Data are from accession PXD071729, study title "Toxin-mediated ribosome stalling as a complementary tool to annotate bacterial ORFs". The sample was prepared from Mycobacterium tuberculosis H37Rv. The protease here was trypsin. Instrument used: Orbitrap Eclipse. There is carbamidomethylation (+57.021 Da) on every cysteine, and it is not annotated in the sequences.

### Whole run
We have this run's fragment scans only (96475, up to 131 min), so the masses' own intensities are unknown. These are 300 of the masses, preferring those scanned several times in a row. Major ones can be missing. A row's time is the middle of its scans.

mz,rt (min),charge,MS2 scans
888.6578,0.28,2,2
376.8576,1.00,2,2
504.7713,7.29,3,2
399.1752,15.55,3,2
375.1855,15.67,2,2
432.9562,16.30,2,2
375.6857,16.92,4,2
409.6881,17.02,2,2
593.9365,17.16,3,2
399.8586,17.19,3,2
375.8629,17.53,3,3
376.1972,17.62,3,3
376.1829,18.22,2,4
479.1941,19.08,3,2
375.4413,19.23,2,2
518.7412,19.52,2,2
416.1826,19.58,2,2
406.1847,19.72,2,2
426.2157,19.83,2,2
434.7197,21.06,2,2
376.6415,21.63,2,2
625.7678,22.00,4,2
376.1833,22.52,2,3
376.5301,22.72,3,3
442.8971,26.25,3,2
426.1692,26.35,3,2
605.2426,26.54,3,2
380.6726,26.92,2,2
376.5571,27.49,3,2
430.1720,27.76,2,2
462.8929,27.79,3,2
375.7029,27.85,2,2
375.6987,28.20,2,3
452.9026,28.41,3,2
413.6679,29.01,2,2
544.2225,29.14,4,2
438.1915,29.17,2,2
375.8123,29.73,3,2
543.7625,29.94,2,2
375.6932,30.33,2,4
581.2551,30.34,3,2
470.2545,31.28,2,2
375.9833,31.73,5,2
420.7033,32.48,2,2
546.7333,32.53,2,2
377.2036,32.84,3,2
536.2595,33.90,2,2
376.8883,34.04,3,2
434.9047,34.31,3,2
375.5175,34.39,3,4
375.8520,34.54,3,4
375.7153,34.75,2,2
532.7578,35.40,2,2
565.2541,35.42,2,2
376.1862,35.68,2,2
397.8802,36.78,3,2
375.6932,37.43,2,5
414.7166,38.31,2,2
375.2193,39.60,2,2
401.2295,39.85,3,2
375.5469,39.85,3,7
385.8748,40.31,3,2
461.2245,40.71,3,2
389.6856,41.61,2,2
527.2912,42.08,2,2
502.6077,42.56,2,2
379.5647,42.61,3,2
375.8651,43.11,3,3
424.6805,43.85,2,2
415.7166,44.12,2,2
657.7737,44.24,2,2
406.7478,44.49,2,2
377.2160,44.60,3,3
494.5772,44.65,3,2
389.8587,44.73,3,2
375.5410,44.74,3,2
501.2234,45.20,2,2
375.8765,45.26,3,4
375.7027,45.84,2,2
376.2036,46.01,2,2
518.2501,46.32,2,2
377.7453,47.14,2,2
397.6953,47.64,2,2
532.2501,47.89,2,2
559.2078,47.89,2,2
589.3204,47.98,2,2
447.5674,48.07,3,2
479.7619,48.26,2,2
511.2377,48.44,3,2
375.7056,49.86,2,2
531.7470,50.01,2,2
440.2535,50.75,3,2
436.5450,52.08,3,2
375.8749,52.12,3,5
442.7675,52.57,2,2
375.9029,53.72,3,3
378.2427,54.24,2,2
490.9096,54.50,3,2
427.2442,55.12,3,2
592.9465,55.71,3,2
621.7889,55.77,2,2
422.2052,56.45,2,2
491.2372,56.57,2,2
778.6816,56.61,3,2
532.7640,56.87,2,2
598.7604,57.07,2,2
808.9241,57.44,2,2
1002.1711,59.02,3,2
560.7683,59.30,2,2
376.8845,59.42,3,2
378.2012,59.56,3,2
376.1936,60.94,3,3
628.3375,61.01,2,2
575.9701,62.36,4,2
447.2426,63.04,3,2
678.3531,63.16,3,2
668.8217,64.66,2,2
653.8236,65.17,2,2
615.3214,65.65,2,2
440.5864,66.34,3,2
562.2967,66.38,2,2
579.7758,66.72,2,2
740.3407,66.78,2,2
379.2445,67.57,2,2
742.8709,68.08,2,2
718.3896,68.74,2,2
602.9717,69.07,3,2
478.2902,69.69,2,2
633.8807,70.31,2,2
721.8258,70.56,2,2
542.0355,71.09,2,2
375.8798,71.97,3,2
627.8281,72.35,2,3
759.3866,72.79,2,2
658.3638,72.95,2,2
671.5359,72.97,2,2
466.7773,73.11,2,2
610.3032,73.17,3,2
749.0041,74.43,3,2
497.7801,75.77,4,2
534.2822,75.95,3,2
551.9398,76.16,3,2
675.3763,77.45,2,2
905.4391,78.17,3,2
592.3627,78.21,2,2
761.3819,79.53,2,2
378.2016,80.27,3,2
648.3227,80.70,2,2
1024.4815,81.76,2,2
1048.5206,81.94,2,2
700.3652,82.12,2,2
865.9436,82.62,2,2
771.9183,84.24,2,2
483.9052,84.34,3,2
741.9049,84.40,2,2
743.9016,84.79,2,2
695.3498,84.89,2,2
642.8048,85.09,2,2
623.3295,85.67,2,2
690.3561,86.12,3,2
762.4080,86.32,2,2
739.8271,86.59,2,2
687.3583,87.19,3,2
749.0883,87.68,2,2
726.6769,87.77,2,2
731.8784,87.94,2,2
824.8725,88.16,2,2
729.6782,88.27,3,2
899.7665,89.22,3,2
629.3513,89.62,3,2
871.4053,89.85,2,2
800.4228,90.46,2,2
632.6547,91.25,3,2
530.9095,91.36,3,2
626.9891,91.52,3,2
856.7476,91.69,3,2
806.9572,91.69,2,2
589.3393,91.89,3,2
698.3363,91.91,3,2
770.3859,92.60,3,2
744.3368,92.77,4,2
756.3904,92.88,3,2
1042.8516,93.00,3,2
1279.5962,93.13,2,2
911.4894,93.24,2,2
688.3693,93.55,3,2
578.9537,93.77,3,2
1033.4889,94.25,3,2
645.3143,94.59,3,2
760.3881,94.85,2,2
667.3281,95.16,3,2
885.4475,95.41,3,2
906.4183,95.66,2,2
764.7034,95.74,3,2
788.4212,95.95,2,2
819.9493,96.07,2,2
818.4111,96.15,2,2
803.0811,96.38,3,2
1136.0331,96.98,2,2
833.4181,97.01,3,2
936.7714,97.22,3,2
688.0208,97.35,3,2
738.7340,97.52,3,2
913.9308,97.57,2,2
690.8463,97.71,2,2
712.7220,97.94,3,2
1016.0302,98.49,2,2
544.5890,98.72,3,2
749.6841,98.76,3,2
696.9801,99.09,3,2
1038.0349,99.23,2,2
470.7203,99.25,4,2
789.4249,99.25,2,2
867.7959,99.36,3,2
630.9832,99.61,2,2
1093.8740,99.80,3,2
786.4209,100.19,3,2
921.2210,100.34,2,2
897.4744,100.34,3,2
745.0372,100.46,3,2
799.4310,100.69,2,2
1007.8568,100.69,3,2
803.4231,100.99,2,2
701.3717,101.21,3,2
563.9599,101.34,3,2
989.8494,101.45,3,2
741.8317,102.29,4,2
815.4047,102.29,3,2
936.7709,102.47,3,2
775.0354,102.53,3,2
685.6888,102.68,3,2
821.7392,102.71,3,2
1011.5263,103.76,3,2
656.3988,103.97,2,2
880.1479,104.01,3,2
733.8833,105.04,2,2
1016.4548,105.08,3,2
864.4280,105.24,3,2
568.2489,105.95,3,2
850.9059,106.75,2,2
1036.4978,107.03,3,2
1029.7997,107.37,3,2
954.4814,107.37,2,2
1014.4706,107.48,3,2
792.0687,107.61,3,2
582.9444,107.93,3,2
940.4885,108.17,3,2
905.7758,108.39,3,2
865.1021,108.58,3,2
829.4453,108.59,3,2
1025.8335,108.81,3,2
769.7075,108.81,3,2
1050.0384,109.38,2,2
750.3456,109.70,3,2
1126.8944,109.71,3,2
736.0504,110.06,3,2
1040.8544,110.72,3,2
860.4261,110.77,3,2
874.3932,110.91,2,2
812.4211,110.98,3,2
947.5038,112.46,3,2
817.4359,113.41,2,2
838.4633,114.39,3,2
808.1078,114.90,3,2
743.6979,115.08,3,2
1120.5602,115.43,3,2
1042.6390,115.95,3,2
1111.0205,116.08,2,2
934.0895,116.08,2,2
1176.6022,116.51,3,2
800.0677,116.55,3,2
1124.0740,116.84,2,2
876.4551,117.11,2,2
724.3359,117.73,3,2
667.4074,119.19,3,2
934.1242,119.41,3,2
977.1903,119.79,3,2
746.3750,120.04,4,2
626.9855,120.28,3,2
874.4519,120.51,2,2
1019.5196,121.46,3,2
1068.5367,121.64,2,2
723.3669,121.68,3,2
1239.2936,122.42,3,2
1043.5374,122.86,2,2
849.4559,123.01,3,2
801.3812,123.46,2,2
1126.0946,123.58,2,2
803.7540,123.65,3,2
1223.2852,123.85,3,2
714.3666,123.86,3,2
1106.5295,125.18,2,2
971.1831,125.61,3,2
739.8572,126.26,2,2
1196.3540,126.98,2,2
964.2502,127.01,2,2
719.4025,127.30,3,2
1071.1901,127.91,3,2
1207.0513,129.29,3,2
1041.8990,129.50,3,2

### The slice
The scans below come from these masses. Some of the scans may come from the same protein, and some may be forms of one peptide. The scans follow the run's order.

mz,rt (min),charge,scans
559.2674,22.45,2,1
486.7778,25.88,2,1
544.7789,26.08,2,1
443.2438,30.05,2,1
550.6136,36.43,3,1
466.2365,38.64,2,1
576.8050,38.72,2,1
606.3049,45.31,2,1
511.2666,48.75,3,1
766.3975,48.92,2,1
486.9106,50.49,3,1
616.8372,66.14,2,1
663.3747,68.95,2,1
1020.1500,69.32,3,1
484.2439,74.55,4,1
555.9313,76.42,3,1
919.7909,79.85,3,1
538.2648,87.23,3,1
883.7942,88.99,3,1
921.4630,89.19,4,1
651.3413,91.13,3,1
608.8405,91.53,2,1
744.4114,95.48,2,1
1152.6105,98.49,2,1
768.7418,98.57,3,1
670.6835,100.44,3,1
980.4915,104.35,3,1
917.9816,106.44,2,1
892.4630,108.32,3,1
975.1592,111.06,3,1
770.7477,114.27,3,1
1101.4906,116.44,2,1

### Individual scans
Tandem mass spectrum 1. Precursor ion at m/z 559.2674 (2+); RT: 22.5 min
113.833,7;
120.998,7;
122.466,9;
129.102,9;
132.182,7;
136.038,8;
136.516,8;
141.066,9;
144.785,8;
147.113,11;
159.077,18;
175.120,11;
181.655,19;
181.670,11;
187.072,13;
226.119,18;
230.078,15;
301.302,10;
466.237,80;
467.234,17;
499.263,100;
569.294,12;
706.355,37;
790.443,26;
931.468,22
ID: GEPQHFTSSK, 90%
Source protein: Trehalase (Rv2402, P71741)
Ions assigned: 129.102 -> y1-H2O, 147.113 -> y1, 159.077 -> a2, 187.072 -> b2, 466.237 -> y8²⁺, 569.294 -> y5, 706.355 -> y6, 931.468 -> y8

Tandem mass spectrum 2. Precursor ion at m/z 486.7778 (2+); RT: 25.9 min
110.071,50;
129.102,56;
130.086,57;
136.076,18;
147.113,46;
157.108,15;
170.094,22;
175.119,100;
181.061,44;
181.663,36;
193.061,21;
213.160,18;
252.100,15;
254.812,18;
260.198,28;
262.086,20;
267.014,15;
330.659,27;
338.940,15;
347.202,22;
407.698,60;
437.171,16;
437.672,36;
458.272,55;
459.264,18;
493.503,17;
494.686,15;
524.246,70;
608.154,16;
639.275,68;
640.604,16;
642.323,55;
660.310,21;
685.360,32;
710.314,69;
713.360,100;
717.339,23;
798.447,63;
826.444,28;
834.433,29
ID: RQVEEAIK, 90%
Source protein: Trehalase (Rv2402, P71741)
Ions assigned: 129.102 -> y1-H2O, 130.086 -> y1-NH3, 147.113 -> y1, 260.198 -> y2, 642.323 -> b5, 685.360 -> a6, 713.360 -> b6, 798.447 -> a7, 826.444 -> b7

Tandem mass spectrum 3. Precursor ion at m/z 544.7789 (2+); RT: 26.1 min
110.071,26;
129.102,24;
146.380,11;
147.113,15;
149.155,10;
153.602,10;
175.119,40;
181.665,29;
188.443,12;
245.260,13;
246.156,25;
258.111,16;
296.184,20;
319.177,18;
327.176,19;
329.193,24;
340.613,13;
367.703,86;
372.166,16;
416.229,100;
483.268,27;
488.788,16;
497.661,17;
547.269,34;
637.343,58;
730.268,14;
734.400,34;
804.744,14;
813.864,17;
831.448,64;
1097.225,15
ID: EQPPPGNPPR, 99%
Source protein: Uncharacterized PPE family protein PPE14 (PPE14, P9WI33)
Ions assigned: 175.119 -> y1, 258.111 -> b2, 319.177 -> y6²⁺, 367.703 -> y7²⁺, 416.229 -> y8²⁺, 483.268 -> y4, 637.343 -> y6, 734.400 -> y7, 831.448 -> y8

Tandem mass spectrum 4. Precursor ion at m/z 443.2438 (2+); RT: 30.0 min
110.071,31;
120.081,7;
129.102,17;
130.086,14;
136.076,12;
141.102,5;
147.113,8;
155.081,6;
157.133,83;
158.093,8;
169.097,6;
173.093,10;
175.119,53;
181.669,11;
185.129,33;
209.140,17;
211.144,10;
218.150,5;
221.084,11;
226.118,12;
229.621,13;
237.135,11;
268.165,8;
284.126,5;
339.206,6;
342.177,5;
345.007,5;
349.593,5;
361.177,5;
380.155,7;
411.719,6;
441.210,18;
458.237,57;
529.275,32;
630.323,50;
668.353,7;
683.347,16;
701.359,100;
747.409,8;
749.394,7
ID: ALATAPADR, 99%
Source protein: Serine/threonine-protein kinase PknI (pknI, P9WI69)
Ions assigned: 141.102 -> internal AP-CO, 155.081 -> internal AT-H2O, 157.133 -> a2, 158.093 -> y1-NH3, 169.097 -> internal AP, 173.093 -> internal AT, 175.119 -> y1, 185.129 -> b2, 229.621 -> y4²⁺, 284.126 -> internal PAD, 339.206 -> b4-H2O, 342.177 -> y7-H2O²⁺, 441.210 -> y4-NH3, 458.237 -> y4, 529.275 -> y5, 630.323 -> y6, 683.347 -> y7-H2O, 701.359 -> y7

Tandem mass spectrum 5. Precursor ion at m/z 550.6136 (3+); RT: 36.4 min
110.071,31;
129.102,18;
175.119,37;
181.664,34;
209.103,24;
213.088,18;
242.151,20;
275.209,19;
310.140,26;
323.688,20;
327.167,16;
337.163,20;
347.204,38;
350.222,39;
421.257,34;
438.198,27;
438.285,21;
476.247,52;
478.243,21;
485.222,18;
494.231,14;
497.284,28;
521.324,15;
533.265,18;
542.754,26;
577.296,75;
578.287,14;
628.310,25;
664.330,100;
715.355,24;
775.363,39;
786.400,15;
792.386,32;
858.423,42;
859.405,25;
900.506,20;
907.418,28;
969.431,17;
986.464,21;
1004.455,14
ID: VLHAQPPDQSTETAR, 99%
Source protein: Trehalase (Rv2402, P71741)
Ions assigned: 110.071 -> immonium H, 175.119 -> y1, 209.103 -> internal HA, 213.088 -> internal PD, 310.140 -> internal PPD, 323.688 -> b6²⁺, 337.163 -> internal HAQ, 347.204 -> y3, 350.222 -> b3, 421.257 -> b4, 438.198 -> internal QPPD, 476.247 -> y4, 542.754 -> y10-NH3²⁺, 577.296 -> y5, 664.330 -> y6, 775.363 -> y7-NH3, 792.386 -> y7, 907.418 -> y8, 986.464 -> y9-H2O, 1004.455 -> y9

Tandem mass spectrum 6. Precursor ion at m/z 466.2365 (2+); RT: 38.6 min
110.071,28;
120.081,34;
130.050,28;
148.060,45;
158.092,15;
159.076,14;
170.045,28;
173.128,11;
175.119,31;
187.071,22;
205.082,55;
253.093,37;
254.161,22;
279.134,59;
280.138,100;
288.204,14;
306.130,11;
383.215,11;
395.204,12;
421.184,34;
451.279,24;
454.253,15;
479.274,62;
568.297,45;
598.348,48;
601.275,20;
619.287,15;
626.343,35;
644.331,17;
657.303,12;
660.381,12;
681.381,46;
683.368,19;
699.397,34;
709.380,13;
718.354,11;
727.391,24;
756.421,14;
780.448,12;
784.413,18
ID: RPPQFTGE, 99%
Source protein: Possible enoyl-CoA hydratase EchA21 (Enoyl hydrase) (Unsaturated acyl-CoA hydratase) (Crotonase) (echA21, P75019)
Ions assigned: 120.081 -> immonium F, 130.050 -> y1-H2O, 148.060 -> y1, 187.071 -> y2-H2O, 205.082 -> y2, 254.161 -> b2, 306.130 -> y3, 451.279 -> a4, 479.274 -> b4, 598.348 -> a5, 626.343 -> b5, 699.397 -> a6, 709.380 -> b6-H2O, 727.391 -> b6, 756.421 -> a7, 784.413 -> b7
Further peaks fit a co-eluting peptide: HDPAPTVLNAHAR (3+), giving 175.119 -> y1, 253.093 -> b2, 383.215 -> y3, 421.184 -> b4, 454.253 -> y4, 568.297 -> y5, 619.287 -> b6, 681.381 -> y6, 718.354 -> b7, 780.448 -> y7

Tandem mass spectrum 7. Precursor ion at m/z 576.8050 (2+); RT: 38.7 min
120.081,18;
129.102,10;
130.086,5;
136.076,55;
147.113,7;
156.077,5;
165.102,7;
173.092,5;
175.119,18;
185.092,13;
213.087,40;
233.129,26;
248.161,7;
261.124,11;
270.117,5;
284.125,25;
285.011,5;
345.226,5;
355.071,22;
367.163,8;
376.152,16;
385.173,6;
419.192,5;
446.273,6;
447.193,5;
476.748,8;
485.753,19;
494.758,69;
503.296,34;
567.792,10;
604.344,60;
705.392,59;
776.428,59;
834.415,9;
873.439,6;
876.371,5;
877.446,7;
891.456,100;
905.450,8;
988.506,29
ID: RLDNFSTATK, 90%
Source protein: Serine/threonine-protein kinase PknI (pknI, P9WI69)
Ions assigned: 120.081 -> immonium F, 129.102 -> y1-H2O, 130.086 -> y1-NH3, 147.113 -> y1, 248.161 -> y2, 567.792 -> precursor-H2O²⁺, 834.415 -> b7, 905.450 -> b8
Further peaks fit a co-eluting peptide: YPDATTGTAVR (2+), giving 175.119 -> y1, 261.124 -> b2, 345.226 -> y3, 376.152 -> b3, 446.273 -> y4, 503.296 -> y5, 604.344 -> y6, 705.392 -> y7, 776.428 -> y8, 891.456 -> y9, 988.506 -> y10

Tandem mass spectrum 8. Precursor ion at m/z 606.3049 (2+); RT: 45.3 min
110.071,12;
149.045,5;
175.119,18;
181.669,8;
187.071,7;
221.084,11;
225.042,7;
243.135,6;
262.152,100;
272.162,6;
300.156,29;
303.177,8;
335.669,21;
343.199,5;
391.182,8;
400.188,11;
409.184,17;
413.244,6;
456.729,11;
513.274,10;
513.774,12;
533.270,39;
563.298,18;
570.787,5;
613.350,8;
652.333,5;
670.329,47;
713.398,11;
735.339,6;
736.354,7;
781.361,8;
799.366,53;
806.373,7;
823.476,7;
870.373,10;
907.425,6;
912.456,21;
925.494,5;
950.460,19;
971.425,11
ID: ADILEHGVDSR, 99%
Source protein: Trehalase (Rv2402, P71741)
Ions assigned: 110.071 -> immonium H, 175.119 -> y1, 187.071 -> b2, 243.135 -> internal LE, 262.152 -> y2, 272.162 -> a3, 300.156 -> b3, 335.669 -> y6²⁺, 391.182 -> y7-H2O²⁺, 400.188 -> y7²⁺, 409.184 -> internal HGVD, 413.244 -> b4, 456.729 -> y8²⁺, 513.274 -> y9²⁺, 513.774 -> y9²⁺ 13C, 533.270 -> y5, 570.787 -> y10²⁺, 670.329 -> y6, 781.361 -> y7-H2O, 799.366 -> y7, 912.456 -> y8, 950.460 -> b9

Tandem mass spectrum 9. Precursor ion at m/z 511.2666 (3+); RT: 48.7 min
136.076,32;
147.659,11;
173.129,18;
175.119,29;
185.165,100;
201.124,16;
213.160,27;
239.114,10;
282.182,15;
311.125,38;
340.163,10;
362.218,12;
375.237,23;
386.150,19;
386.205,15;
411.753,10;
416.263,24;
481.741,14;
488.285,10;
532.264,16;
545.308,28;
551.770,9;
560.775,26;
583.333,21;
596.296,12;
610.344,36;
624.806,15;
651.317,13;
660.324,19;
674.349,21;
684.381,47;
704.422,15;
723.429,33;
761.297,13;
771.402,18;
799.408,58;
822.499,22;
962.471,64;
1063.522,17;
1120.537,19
ID: VIAGAGTYDTAHSIR, 99%
Source protein: 4-hydroxy-tetrahydrodipicolinate synthase (dapA, P9WP25)
Ions assigned: 136.076 -> immonium Y, 173.129 -> internal SI-CO, 175.119 -> y1, 185.165 -> a2, 201.124 -> internal SI, 213.160 -> b2, 375.237 -> y3, 481.741 -> y8²⁺, 532.264 -> y9²⁺, 551.770 -> y10-H2O²⁺, 560.775 -> y10²⁺, 583.333 -> y5, 596.296 -> y11²⁺, 624.806 -> y12²⁺, 651.317 -> y13-H2O²⁺, 660.324 -> y13²⁺, 684.381 -> y6, 799.408 -> y7, 962.471 -> y8, 1063.522 -> y9, 1120.537 -> y10
Further peaks fit a co-eluting peptide: THM[+15.9949]PDYPEEGALR (3+), giving 239.114 -> b2, 386.150 -> b3, 416.263 -> y4, 545.308 -> y5, 674.349 -> y6, 761.297 -> b6, 771.402 -> y7

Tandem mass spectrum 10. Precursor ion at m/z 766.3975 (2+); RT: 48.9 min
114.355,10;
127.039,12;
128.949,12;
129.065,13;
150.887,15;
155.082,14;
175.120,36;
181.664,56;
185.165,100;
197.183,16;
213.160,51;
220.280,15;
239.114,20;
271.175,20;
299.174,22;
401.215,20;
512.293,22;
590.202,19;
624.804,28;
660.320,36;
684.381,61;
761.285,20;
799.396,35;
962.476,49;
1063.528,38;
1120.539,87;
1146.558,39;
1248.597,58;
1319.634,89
The same neutral mass as scan 9, in a different charge state and at about the same time. Recurring here: scan 9's b2, y1, y6, y8, y9, y10, y12²⁺ and y13²⁺.
ID: VIAGAGTYDTAHSIR, 99%
Source protein: 4-hydroxy-tetrahydrodipicolinate synthase (dapA, P9WP25)
Ions assigned: 129.065 -> internal AG, 175.120 -> y1, 185.165 -> a2, 213.160 -> b2, 271.175 -> y2-NH3, 512.293 -> y4, 624.804 -> y12²⁺, 660.320 -> y13²⁺, 684.381 -> y6, 962.476 -> y8, 1063.528 -> y9, 1120.539 -> y10, 1248.597 -> y12, 1319.634 -> y13

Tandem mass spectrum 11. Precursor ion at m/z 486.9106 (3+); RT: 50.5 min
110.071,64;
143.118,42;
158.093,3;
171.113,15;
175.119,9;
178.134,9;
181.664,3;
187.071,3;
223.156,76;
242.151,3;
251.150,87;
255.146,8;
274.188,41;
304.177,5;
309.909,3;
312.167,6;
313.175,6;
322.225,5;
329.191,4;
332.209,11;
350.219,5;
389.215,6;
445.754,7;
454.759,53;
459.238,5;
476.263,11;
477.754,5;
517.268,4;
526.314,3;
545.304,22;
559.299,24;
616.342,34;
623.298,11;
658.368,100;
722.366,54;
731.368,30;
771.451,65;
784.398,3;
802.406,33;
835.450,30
ID: HPLQVM[+15.9949]YGVGGER, 85%
Source protein: Trehalase (Rv2402, P71741)
Ions assigned: 110.071 -> immonium H, 158.093 -> y1-NH3, 175.119 -> y1, 459.238 -> b4-NH3, 476.263 -> b4, 517.268 -> y5, 658.368 -> b6-CH4SO, 722.366 -> b6
Further peaks fit a co-eluting peptide: HLVM[+15.9949]FGPR (2+), giving 251.150 -> b2, 329.191 -> y3, 350.219 -> b3, 623.298 -> y5, 835.450 -> y7

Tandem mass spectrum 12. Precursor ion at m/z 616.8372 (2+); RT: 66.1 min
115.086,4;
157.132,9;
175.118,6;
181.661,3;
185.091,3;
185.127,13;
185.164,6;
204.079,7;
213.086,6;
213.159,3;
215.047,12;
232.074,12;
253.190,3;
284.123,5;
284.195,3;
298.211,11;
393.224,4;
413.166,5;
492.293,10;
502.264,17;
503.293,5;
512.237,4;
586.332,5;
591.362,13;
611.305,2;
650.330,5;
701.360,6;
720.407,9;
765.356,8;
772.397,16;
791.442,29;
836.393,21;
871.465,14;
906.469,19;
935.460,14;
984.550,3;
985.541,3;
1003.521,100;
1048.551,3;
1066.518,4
ID: LAIVADM[+15.9949]GSLAR, 99%
Source protein: Possible enoyl-CoA hydratase EchA21 (Enoyl hydrase) (Unsaturated acyl-CoA hydratase) (Crotonase) (echA21, P75019)
Ions assigned: 157.132 -> a2, 175.118 -> y1, 185.127 -> b2, 284.195 -> internal AIV, 298.211 -> b3, 503.293 -> y5, 586.332 -> y6-CH4SO, 650.330 -> y6, 701.360 -> y7-CH4SO, 765.356 -> y7, 772.397 -> y8-CH4SO, 836.393 -> y8, 871.465 -> y9-CH4SO, 935.460 -> y9, 984.550 -> y10-CH4SO, 1048.551 -> y10

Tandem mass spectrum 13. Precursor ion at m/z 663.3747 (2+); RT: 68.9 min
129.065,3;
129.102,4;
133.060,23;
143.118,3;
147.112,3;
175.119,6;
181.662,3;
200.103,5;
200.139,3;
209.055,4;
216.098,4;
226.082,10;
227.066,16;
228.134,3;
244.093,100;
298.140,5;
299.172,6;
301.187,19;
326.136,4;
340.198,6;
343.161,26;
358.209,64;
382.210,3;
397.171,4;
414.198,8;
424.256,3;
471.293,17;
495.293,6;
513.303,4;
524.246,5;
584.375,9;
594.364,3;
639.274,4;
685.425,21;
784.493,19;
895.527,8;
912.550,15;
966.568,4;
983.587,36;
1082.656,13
ID: DQVAQVTLIGPGK, 99%
Source protein: Possible enoyl-CoA hydratase EchA21 (Enoyl hydrase) (Unsaturated acyl-CoA hydratase) (Crotonase) (echA21, P75019)
Ions assigned: 129.102 -> y1-H2O, 147.112 -> y1, 200.103 -> internal AQ, 200.139 -> internal QV-CO, 216.098 -> a2, 226.082 -> b2-H2O, 227.066 -> b2-NH3, 228.134 -> internal QV, 244.093 -> b2, 299.172 -> internal QVA, 301.187 -> y3, 326.136 -> b3-NH3, 340.198 -> y4-H2O, 343.161 -> b3, 358.209 -> y4, 397.171 -> b4-NH3, 414.198 -> b4, 471.293 -> y5, 524.246 -> b5-H2O, 584.375 -> y6, 685.425 -> y7, 784.493 -> y8, 895.527 -> y9-NH3, 912.550 -> y9, 966.568 -> y10-NH3, 983.587 -> y10, 1082.656 -> y11

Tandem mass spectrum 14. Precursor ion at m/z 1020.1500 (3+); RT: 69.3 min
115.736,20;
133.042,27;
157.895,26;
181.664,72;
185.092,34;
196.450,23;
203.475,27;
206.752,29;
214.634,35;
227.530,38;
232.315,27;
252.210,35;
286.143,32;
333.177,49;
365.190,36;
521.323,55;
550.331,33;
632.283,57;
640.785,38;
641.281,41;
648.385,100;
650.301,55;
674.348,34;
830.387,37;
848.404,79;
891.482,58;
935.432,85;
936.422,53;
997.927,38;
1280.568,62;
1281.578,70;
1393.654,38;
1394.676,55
ID: LANHLVDQGCDGLVVSGTTGESPTTTDGEK, 90%
Source protein: 4-hydroxy-tetrahydrodipicolinate synthase (dapA, P9WP25)
Ions assigned: 133.042 -> immonium C(cam), 185.092 -> internal SP, 286.143 -> internal DGL, 333.177 -> y3, 632.283 -> y6-H2O, 640.785 -> b12²⁺, 648.385 -> b6, 650.301 -> y6, 830.387 -> y8-H2O, 848.404 -> y8, 935.432 -> y9, 1280.568 -> b12, 1281.578 -> b12 13C, 1393.654 -> b13

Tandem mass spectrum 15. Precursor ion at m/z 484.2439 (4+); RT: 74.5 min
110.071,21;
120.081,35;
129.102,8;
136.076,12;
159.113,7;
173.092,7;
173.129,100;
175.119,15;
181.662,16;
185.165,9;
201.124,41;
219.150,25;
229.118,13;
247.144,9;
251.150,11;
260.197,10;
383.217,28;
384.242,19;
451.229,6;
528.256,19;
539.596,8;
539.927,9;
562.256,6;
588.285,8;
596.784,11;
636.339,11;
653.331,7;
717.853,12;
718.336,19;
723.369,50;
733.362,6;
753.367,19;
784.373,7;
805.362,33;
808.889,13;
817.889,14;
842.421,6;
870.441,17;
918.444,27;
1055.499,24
ID: SLVEAELHHLSGYDHAR, 99%
Source protein: Trehalase (Rv2402, P71741)
Ions assigned: 110.071 -> immonium H, 136.076 -> immonium Y, 173.129 -> a2, 175.119 -> y1, 201.124 -> b2, 229.118 -> internal VE, 251.150 -> internal LH, 383.217 -> y3, 451.229 -> internal AELH, 528.256 -> y9²⁺, 596.784 -> y10²⁺, 653.331 -> y11²⁺, 717.853 -> y12²⁺, 718.336 -> y6, 753.367 -> y13²⁺, 805.362 -> y7, 808.889 -> y14-H2O²⁺, 817.889 -> y14²⁺, 918.444 -> y8, 1055.499 -> y9

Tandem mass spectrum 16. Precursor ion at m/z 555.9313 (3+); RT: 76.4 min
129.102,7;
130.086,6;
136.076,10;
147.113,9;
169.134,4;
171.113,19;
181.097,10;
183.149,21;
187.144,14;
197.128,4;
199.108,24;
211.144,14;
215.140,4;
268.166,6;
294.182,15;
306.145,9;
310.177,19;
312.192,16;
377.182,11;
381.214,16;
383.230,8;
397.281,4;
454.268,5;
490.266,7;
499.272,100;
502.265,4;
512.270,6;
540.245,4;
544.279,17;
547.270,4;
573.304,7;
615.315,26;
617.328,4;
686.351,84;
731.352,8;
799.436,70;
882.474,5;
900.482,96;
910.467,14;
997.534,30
ID: no peptide assigned
Some peaks fit a peptide that may have been co-isolated: LPTIAAYAYK (2+), giving 147.113 -> y1, 211.144 -> b2, 310.177 -> y2, 312.192 -> b3, 381.214 -> y3, 544.279 -> y4, 615.315 -> y5, 686.351 -> y6, 799.436 -> y7, 900.482 -> y8, 997.534 -> y9

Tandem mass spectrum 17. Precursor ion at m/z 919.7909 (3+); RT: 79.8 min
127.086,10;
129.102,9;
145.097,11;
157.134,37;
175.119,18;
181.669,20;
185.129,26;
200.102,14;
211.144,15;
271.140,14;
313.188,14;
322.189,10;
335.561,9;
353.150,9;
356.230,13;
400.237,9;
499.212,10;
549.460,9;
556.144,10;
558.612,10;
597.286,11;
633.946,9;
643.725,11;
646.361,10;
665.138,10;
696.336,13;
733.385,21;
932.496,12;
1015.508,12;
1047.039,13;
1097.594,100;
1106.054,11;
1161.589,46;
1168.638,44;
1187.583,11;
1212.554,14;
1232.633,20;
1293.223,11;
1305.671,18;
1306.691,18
ID: ALAGATDGATATSADLHAPM[+15.9949]ALSSSSPLR as its M+1 isotope, 90%
Source protein: Trehalase (Rv2402, P71741)
Ions assigned: 157.134 -> a2, 175.119 -> y1, 185.129 -> b2, 200.102 -> internal AGA, 313.188 -> b4, 322.189 -> internal LHA, 733.385 -> y7, 1097.594 -> y11-CH4SO, 1161.589 -> y11, 1168.638 -> y12-CH4SO, 1232.633 -> y12

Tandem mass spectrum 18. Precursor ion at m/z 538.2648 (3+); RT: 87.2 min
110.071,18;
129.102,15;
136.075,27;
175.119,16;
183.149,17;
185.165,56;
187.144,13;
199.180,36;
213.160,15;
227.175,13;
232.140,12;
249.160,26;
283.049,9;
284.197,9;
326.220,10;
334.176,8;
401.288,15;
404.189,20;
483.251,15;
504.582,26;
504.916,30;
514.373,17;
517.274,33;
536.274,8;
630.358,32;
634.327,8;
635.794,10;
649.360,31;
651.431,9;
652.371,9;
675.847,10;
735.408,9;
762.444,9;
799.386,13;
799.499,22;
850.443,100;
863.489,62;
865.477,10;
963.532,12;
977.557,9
ID: TPM[+15.9949]DWDAEHILLR, 90%
Source protein: Trehalase (Rv2402, P71741)
Ions assigned: 110.071 -> immonium H, 175.119 -> y1, 326.220 -> y5²⁺, 401.288 -> y3, 504.582 -> y12³⁺, 504.916 -> y12³⁺ 13C, 514.373 -> y4, 634.327 -> y10²⁺, 651.431 -> y5
Further peaks fit a co-eluting peptide: LLGYLIGDGR (2+), giving 227.175 -> b2, 232.140 -> y2, 284.197 -> b3, 404.189 -> y4, 517.274 -> y5, 630.358 -> y6, 850.443 -> y8, 963.532 -> y9

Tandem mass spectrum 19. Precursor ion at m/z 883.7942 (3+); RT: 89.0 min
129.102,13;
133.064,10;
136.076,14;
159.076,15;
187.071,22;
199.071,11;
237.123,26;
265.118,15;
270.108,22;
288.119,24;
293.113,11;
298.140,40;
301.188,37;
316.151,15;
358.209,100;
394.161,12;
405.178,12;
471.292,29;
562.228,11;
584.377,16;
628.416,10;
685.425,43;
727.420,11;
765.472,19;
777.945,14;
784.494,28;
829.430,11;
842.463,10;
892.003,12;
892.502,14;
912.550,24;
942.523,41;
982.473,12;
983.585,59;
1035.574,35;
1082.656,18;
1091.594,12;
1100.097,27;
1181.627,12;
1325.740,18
Against scan 13, the neutral mass is about 1323.63 Da heavier. Shared peaks include that scan's y4, y5, y6, y7, y8, y9, y10 and y11.
ID: GETYESVTVETKDQVAQVTLIGPGK, 99%
Source protein: Possible enoyl-CoA hydratase EchA21 (Enoyl hydrase) (Unsaturated acyl-CoA hydratase) (Crotonase) (echA21, P75019)
Ions assigned: 129.102 -> y1-H2O, 136.076 -> immonium Y, 159.076 -> a2, 187.071 -> b2, 237.123 -> internal TY-CO, 265.118 -> internal TY, 270.108 -> b3-H2O, 288.119 -> b3, 293.113 -> internal YE, 298.140 -> internal ESV-H2O, 301.188 -> y3, 316.151 -> internal ESV, 358.209 -> y4, 394.161 -> internal ETY, 471.292 -> y5, 584.377 -> y6, 685.425 -> y7, 727.420 -> y14²⁺, 777.945 -> y15²⁺, 784.494 -> y8, 842.463 -> y16²⁺, 892.003 -> y17²⁺, 892.502 -> y17²⁺ 13C, 912.550 -> y9, 942.523 -> y18²⁺, 983.585 -> y10, 1035.574 -> y20²⁺, 1082.656 -> y11, 1100.097 -> y21²⁺, 1181.627 -> y22²⁺, 1325.740 -> y13

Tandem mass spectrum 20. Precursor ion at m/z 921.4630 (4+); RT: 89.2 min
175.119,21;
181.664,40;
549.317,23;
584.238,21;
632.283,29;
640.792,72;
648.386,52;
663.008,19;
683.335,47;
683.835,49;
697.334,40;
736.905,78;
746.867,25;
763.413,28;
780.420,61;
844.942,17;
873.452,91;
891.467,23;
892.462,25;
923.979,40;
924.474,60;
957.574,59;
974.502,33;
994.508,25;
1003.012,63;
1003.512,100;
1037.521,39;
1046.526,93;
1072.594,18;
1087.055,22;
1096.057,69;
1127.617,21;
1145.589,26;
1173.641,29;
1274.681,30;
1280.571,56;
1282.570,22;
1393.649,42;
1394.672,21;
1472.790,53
Against scan 14, this peptide measures about 624.39 Da heavier. Recurring here: scan 14's b6, b12, b12²⁺ and b13. Moved by the same mass: scan 14's y3 to 957.574 (y8 here), y6 to 1274.681 (y11 here), y8 to 1472.790 (y13 here).
ID: LANHLVDQGCDGLVVSGTTGESPTTTDGEKIELLR, 99%
Source protein: 4-hydroxy-tetrahydrodipicolinate synthase (dapA, P9WP25)
Ions assigned: 175.119 -> y1, 549.317 -> b5, 632.283 -> b12-NH3²⁺, 640.792 -> b12²⁺, 648.386 -> b6, 697.334 -> b13²⁺, 736.905 -> y13²⁺, 746.867 -> b14²⁺, 763.413 -> b7, 780.420 -> y14²⁺, 844.942 -> y15²⁺, 873.452 -> y16²⁺, 891.467 -> b8, 923.979 -> y17²⁺, 924.474 -> y17²⁺ 13C, 957.574 -> y8, 974.502 -> y18²⁺, 994.508 -> y19-NH3²⁺, 1003.012 -> y19²⁺, 1003.512 -> y19²⁺ 13C, 1037.521 -> y20-H2O²⁺, 1046.526 -> y20²⁺, 1072.594 -> y9, 1087.055 -> y21-H2O²⁺, 1096.057 -> y21²⁺, 1145.589 -> y22²⁺, 1173.641 -> y10, 1274.681 -> y11, 1280.571 -> b12, 1393.649 -> b13, 1472.790 -> y13

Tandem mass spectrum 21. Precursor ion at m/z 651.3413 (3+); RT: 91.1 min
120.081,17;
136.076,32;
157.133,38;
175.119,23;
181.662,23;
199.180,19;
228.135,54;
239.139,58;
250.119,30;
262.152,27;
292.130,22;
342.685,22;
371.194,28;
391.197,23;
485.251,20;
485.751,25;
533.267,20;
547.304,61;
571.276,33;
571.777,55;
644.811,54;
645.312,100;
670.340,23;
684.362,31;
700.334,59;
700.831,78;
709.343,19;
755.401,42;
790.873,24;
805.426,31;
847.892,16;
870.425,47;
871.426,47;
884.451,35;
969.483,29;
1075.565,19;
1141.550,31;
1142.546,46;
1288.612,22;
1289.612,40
Relative to scan 8, this peptide measures about 740.41 Da heavier. The peaks in common include that scan's y1, y2 and y5.
ID: AIADEIKADILEHGVDSR, 90%
Source protein: Trehalase (Rv2402, P71741)
Ions assigned: 157.133 -> a2, 175.119 -> y1, 262.152 -> y2, 371.194 -> b4, 533.267 -> y5, 884.451 -> y16²⁺

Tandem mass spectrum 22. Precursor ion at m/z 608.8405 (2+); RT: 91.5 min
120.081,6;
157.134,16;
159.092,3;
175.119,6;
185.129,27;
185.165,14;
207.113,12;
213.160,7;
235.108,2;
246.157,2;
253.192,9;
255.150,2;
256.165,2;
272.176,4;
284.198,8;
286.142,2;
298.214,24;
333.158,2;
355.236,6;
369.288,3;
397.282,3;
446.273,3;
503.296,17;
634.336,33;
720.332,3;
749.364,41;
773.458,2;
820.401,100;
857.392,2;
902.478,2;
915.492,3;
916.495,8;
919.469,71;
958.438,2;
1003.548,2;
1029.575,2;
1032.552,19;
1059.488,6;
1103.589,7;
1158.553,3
Compared with scan 12, this peptide measures about 15.99 Da lighter. The peaks in common include that scan's b2, b3, y1 and y5. Moved by the same mass: that scan's y6 to 634.336, y7 to 749.364, y8 to 820.401, y9 to 919.469, y10 to 1032.552.
ID: LAIVADMGSLAR, 99%
Source protein: Possible enoyl-CoA hydratase EchA21 (Enoyl hydrase) (Unsaturated acyl-CoA hydratase) (Crotonase) (echA21, P75019)
Ions assigned: 157.134 -> a2, 175.119 -> y1, 185.129 -> b2, 185.165 -> internal IV-CO, 213.160 -> internal IV, 246.157 -> y2, 284.198 -> internal AIV, 286.142 -> internal VAD, 298.214 -> b3, 355.236 -> internal AIVA, 369.288 -> a4, 397.282 -> b4, 446.273 -> y4, 503.296 -> y5, 634.336 -> y6, 749.364 -> y7, 820.401 -> y8, 919.469 -> y9, 1032.552 -> y10, 1103.589 -> y11

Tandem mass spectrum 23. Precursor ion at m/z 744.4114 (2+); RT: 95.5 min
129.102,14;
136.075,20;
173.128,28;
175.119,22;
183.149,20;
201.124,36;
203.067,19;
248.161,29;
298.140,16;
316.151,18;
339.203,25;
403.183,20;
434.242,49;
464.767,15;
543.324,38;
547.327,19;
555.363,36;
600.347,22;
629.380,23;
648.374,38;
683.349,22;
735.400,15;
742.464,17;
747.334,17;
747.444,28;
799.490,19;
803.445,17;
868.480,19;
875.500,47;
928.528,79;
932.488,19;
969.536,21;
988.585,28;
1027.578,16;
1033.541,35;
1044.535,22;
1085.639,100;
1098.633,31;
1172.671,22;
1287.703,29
ID: LSDSPLQVTIWTK, 99%
Source protein: Conserved protein (Rv2475c, I6Y9E8)
Ions assigned: 129.102 -> y1-H2O, 173.128 -> a2, 201.124 -> b2, 203.067 -> internal SD, 248.161 -> y2, 298.140 -> b3-H2O, 316.151 -> b3, 339.203 -> internal PLQ, 403.183 -> b4, 434.242 -> y3, 543.324 -> y9²⁺, 547.327 -> y4, 648.374 -> y5, 735.400 -> precursor-H2O²⁺, 747.444 -> y6, 875.500 -> y7, 988.585 -> y8, 1085.639 -> y9, 1172.671 -> y10, 1287.703 -> y11

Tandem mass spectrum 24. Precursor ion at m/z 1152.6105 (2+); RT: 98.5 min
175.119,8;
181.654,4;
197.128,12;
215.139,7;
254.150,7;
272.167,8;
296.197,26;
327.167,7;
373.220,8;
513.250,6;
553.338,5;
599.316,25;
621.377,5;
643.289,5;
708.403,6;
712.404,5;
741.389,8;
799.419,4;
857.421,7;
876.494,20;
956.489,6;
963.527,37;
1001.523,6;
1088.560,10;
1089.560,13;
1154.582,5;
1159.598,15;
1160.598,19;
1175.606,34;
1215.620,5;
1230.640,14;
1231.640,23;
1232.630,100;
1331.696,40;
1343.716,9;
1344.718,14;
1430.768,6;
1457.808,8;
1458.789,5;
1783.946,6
ID: GLTYSPTGALLAASTTSLPETPR, 99%
Source protein: Trehalase (Rv2402, P71741)
Ions assigned: 175.119 -> y1, 254.150 -> b3-H2O, 272.167 -> y2, 327.167 -> internal PTGA, 373.220 -> y3, 553.338 -> internal PTGALL, 599.316 -> y5, 712.404 -> y6, 799.419 -> y7, 1001.523 -> y9, 1088.560 -> y10, 1089.560 -> y10 13C, 1159.598 -> y11, 1160.598 -> y11 13C, 1230.640 -> y12, 1343.716 -> y13, 1344.718 -> y13 13C

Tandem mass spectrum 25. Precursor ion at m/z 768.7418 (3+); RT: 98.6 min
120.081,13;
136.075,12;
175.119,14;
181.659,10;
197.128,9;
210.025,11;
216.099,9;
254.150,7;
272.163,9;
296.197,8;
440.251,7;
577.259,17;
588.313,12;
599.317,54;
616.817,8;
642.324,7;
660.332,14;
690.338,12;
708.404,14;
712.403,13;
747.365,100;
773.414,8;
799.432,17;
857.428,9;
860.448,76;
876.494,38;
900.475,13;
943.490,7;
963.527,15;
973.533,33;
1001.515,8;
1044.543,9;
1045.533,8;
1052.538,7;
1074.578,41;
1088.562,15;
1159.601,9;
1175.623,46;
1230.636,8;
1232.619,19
Same neutral mass as scan 24, at another charge and at about the same time. Recurring here: that scan's y1, y5, y6, y7, y9, y10, y11 and y12.
ID: GLTYSPTGALLAASTTSLPETPR, 90%
Source protein: Trehalase (Rv2402, P71741)
Ions assigned: 136.075 -> immonium Y, 175.119 -> y1, 254.150 -> b3-H2O, 272.163 -> b3, 440.251 -> internal PTGAL, 599.317 -> y5, 712.403 -> y6, 799.432 -> y7, 900.475 -> y8, 943.490 -> b10-H2O, 1001.515 -> y9, 1074.578 -> b11, 1088.562 -> y10, 1159.601 -> y11, 1230.636 -> y12
Further peaks fit a co-eluting peptide: GASFTTLLGIEDASR (2+), giving 216.099 -> b3, 577.259 -> y5, 747.365 -> y7, 860.448 -> y8, 973.533 -> y9, 1175.623 -> y11

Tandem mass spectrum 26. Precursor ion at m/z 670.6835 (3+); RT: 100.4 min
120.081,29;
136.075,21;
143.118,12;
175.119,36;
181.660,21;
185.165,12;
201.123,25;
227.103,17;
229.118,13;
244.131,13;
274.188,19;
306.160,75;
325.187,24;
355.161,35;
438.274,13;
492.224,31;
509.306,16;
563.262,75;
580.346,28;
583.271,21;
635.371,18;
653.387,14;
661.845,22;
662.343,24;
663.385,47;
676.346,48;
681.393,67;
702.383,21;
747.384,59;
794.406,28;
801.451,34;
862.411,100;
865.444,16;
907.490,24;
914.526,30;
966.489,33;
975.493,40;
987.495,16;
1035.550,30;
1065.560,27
ID: LPQVAATPEQIDALAADMR, 98%
Source protein: 4-hydroxy-tetrahydrodipicolinate synthase (dapA, P9WP25)
Ions assigned: 175.119 -> y1, 201.123 -> internal ID-CO, 227.103 -> internal PE, 229.118 -> internal ID, 244.131 -> internal AAT, 306.160 -> y2, 325.187 -> internal PQV, 355.161 -> internal PEQ, 438.274 -> b4, 492.224 -> y4, 509.306 -> b5, 563.262 -> y5, 580.346 -> b6, 583.271 -> internal PEQID, 663.385 -> b7-H2O, 676.346 -> y6, 681.393 -> b7, 747.384 -> y7, 862.411 -> y8, 907.490 -> b9, 975.493 -> y9, 1035.550 -> b10

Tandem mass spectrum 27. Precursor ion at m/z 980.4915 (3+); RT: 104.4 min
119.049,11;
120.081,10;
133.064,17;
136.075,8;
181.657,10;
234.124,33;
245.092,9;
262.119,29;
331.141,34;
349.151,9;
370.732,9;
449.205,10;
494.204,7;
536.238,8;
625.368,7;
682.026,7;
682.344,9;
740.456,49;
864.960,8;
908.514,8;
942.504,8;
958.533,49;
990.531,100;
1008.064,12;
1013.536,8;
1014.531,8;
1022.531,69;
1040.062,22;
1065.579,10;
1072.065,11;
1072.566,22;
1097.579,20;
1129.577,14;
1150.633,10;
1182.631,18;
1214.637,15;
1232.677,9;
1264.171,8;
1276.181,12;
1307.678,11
ID: NFSYGLDVPAM[+15.9949]GGM[+15.9949]FAPLIADGALARPR, 90%
Source protein: Possible enoyl-CoA hydratase EchA21 (Enoyl hydrase) (Unsaturated acyl-CoA hydratase) (Crotonase) (echA21, P75019)
Ions assigned: 120.081 -> immonium F, 136.075 -> immonium Y, 234.124 -> a2, 245.092 -> b2-NH3, 262.119 -> b2, 331.141 -> b3-H2O, 349.151 -> b3, 370.732 -> y7²⁺, 449.205 -> internal YGLD, 494.204 -> b4-H2O, 740.456 -> y7, 864.960 -> y17²⁺, 908.514 -> y9-H2O, 990.531 -> y20-CH4SO²⁺, 1022.531 -> y20²⁺, 1040.062 -> y21-CH4SO²⁺, 1072.065 -> y21²⁺, 1072.566 -> y21²⁺ 13C, 1097.579 -> y22-CH4SO²⁺, 1129.577 -> y22²⁺, 1182.631 -> y24-CH4SO²⁺, 1214.637 -> y24²⁺

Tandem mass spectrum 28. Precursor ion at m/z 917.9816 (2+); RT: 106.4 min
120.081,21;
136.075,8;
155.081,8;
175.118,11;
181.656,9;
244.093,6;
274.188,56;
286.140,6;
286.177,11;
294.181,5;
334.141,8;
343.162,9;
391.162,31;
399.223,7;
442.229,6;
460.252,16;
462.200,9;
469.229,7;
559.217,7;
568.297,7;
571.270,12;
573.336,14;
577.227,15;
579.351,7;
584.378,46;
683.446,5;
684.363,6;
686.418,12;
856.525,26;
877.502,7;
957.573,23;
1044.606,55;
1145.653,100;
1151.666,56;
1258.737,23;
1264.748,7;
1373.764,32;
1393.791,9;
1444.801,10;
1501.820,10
ID: DAFGADITSTGLLIADVR, 99%
Source protein: Conserved protein (Rv2475c, I6Y9E8)
Ions assigned: 120.081 -> immonium F, 175.118 -> y1, 244.093 -> internal GAD, 274.188 -> y2, 334.141 -> b3, 391.162 -> b4, 399.223 -> internal IADV, 460.252 -> y4, 462.200 -> b5, 559.217 -> b6-H2O, 573.336 -> y5, 577.227 -> b6, 686.418 -> y6, 856.525 -> y8, 957.573 -> y9, 1044.606 -> y10, 1145.653 -> y11, 1258.737 -> y12, 1373.764 -> y13, 1444.801 -> y14, 1501.820 -> y15
Further peaks fit a co-eluting peptide: GDLGVELPLEEVPLVQK (2+), giving 286.140 -> b3, 343.162 -> b4, 442.229 -> b5, 571.270 -> b6, 584.378 -> y5, 683.446 -> y6, 1151.666 -> y10, 1264.748 -> y11, 1393.791 -> y12

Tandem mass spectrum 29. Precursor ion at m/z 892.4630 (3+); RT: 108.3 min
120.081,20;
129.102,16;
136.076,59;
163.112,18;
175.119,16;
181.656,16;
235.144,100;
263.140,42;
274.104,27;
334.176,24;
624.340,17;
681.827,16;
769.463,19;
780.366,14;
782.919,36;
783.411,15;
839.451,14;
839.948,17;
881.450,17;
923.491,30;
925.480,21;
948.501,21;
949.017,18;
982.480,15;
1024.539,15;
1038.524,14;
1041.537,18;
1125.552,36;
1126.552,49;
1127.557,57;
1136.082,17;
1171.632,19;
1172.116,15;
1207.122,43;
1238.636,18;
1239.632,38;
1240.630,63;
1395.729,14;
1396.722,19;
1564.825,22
ID: YVAAW[+3.9949]NAAFLPSKDLTEGISATFAK, 40%
Source protein: Possible enoyl-CoA hydratase EchA21 (Enoyl hydrase) (Unsaturated acyl-CoA hydratase) (Crotonase) (echA21, P75019), if the peptide is right
Ions assigned: 120.081 -> immonium F, 129.102 -> y1-H2O, 136.076 -> immonium Y, 235.144 -> a2, 263.140 -> b2, 334.176 -> b3, 624.340 -> y6, 780.366 -> b7, 782.919 -> y15²⁺, 839.451 -> y16²⁺, 839.948 -> y16²⁺ 13C, 923.491 -> y9, 948.501 -> y18²⁺, 1024.539 -> y10, 1127.557 -> y21-NH3²⁺, 1136.082 -> y21²⁺, 1207.122 -> y23²⁺, 1564.825 -> y15

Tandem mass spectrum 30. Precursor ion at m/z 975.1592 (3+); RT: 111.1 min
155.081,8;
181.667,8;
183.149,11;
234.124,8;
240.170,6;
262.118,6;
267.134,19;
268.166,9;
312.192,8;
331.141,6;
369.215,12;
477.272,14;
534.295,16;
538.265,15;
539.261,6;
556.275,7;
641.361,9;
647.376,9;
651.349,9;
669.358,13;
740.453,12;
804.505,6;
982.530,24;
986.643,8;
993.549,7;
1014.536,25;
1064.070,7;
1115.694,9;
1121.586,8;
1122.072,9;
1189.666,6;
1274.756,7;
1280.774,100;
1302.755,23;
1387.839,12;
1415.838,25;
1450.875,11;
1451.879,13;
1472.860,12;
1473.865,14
ID: NFSYGLDVPAM[+15.9949]GGMFAPLIADGALARPR, 30% or NFSYGLDVPAMGGM[+15.9949]FAPLIADGALARPR, 30%
The peaks do not settle the modification site.
Source protein: Possible enoyl-CoA hydratase EchA21 (Enoyl hydrase) (Unsaturated acyl-CoA hydratase) (Crotonase) (echA21, P75019), if the peptide is right
Ions assigned (top candidate): 234.124 -> a2, 262.118 -> b2, 331.141 -> b3-H2O, 740.453 -> y7, 982.530 -> y20-CH4SO²⁺, 1014.536 -> y20²⁺, 1064.070 -> y21²⁺, 1121.586 -> y22²⁺, 1302.755 -> y13-H2O

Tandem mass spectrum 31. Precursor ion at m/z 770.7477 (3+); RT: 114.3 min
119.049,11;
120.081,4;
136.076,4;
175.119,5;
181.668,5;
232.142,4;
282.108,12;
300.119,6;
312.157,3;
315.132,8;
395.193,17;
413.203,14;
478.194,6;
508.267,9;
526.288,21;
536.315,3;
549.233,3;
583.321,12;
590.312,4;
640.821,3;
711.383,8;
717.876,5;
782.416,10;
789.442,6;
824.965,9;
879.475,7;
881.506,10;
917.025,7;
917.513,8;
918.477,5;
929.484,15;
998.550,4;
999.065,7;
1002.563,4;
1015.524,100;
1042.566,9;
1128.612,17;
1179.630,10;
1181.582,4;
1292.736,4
ID: ADQYALALTAIHLFAGAPPVDR, 99%
Source protein: Serine/threonine-protein kinase PknI (pknI, P9WI69)
Ions assigned: 120.081 -> immonium F, 136.076 -> immonium Y, 175.119 -> y1, 312.157 -> internal PVD, 315.132 -> b3, 478.194 -> b4, 549.233 -> b5, 583.321 -> y5, 590.312 -> y11²⁺, 711.383 -> y7, 782.416 -> y8, 789.442 -> y15²⁺, 824.965 -> y16²⁺, 881.506 -> y17²⁺, 917.025 -> y18²⁺, 929.484 -> y9, 998.550 -> y19²⁺, 1042.566 -> y10, 1179.630 -> y11
Further peaks fit a co-eluting peptide: DPSLLPGAIEEMLR (2+), giving 300.119 -> b3, 413.203 -> b4, 526.288 -> b5, 918.477 -> y8, 1015.524 -> y9, 1128.612 -> y10

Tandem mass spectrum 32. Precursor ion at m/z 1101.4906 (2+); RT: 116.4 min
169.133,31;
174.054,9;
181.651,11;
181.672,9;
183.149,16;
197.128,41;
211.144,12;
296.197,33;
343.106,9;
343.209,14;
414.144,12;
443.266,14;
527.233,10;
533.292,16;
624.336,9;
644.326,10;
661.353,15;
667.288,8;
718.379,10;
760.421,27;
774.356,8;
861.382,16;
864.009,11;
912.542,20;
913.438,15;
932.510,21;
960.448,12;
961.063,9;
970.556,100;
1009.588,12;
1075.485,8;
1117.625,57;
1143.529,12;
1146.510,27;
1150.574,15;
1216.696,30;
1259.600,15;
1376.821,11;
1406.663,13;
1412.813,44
ID: EADDFFAFIADVSGANNNER, 90%
Source protein: Trehalase (Rv2402, P71741)
Ions assigned: 774.356 -> y7, 861.382 -> y8, 960.448 -> y9, 1075.485 -> y10, 1146.510 -> y11, 1259.600 -> y12, 1406.663 -> y13

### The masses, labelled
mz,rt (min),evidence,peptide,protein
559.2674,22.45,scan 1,GEPQHFTSSK,Rv2402
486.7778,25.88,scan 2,RQVEEAIK,Rv2402
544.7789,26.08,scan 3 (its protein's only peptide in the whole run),EQPPPGNPPR,PPE14 (rests on one peptide)
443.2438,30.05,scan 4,ALATAPADR,pknI
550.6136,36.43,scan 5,VLHAQPPDQSTETAR,Rv2402
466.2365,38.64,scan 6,RPPQFTGE,echA21
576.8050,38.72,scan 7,RLDNFSTATK,pknI
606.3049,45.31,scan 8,ADILEHGVDSR,Rv2402
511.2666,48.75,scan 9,VIAGAGTYDTAHSIR,dapA
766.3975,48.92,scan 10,VIAGAGTYDTAHSIR,dapA
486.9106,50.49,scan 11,HPLQVM[+15.9949]YGVGGER,Rv2402
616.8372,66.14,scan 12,LAIVADM[+15.9949]GSLAR,echA21
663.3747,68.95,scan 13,DQVAQVTLIGPGK,echA21
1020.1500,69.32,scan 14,LANHLVDQGCDGLVVSGTTGESPTTTDGEK,dapA
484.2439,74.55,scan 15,SLVEAELHHLSGYDHAR,Rv2402
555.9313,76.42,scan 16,unlabelled,-
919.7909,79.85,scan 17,ALAGATDGATATSADLHAPM[+15.9949]ALSSSSPLR as its M+1 isotope,Rv2402
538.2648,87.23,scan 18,TPM[+15.9949]DWDAEHILLR,Rv2402
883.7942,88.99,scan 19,GETYESVTVETKDQVAQVTLIGPGK,echA21
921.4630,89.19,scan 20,LANHLVDQGCDGLVVSGTTGESPTTTDGEKIELLR,dapA
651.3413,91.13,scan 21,AIADEIKADILEHGVDSR,Rv2402
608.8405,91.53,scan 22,LAIVADMGSLAR,echA21
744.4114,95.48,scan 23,LSDSPLQVTIWTK,Conserved protein (I6Y9E8)
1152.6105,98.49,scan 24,GLTYSPTGALLAASTTSLPETPR,Rv2402
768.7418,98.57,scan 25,GLTYSPTGALLAASTTSLPETPR,Rv2402
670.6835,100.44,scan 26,LPQVAATPEQIDALAADMR,dapA
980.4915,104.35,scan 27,NFSYGLDVPAM[+15.9949]GGM[+15.9949]FAPLIADGALARPR,echA21
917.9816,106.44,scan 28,DAFGADITSTGLLIADVR,Conserved protein (I6Y9E8)
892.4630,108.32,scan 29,YVAAW[+3.9949]NAAFLPSKDLTEGISATFAK (only a guess),"echA21, if the peptide is right"
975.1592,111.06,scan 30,NFSYGLDVPAM[+15.9949]GGMFAPLIADGALARPR (only a guess),"echA21, if the peptide is right"
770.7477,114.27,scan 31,ADQYALALTAIHLFAGAPPVDR,pknI
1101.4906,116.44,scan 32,EADDFFAFIADVSGANNNER,Rv2402

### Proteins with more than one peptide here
- Scans 1, 2, 5, 8, 11, 15, 17, 18, 21, 24, 25 and 32: 11 peptides of Trehalase (Rv2402, P71741). These scans cover residues 2-16, 20-48, 157-169, 304-326, 356-405, 449-456, 470-479 and 507-524 of its 680 residues.
- Scans 4, 7 and 31: 3 peptides of Serine/threonine-protein kinase PknI (pknI, P9WI69). These scans cover residues 183-204, 232-240 and 328-337 of its 585 residues.
- Scans 6, 12, 13, 19, 22 and 27: 5 peptides of Possible enoyl-CoA hydratase EchA21 (Enoyl hydrase) (Unsaturated acyl-CoA hydratase) (Crotonase) (echA21, P75019). These scans cover residues 2-26, 62-89, 150-161 and 267-274 of its 274 residues. Scans 29 and 30 may belong here too.
- Scans 9, 10, 14, 20 and 26: 4 peptides of 4-hydroxy-tetrahydrodipicolinate synthase (dapA, P9WP25). These scans cover residues 37-71, 83-97 and 276-294 of its 300 residues.
- Scans 23 and 28: 2 peptides of Conserved protein (Rv2475c, I6Y9E8). These scans cover residues 41-58 and 67-79 of its 138 residues.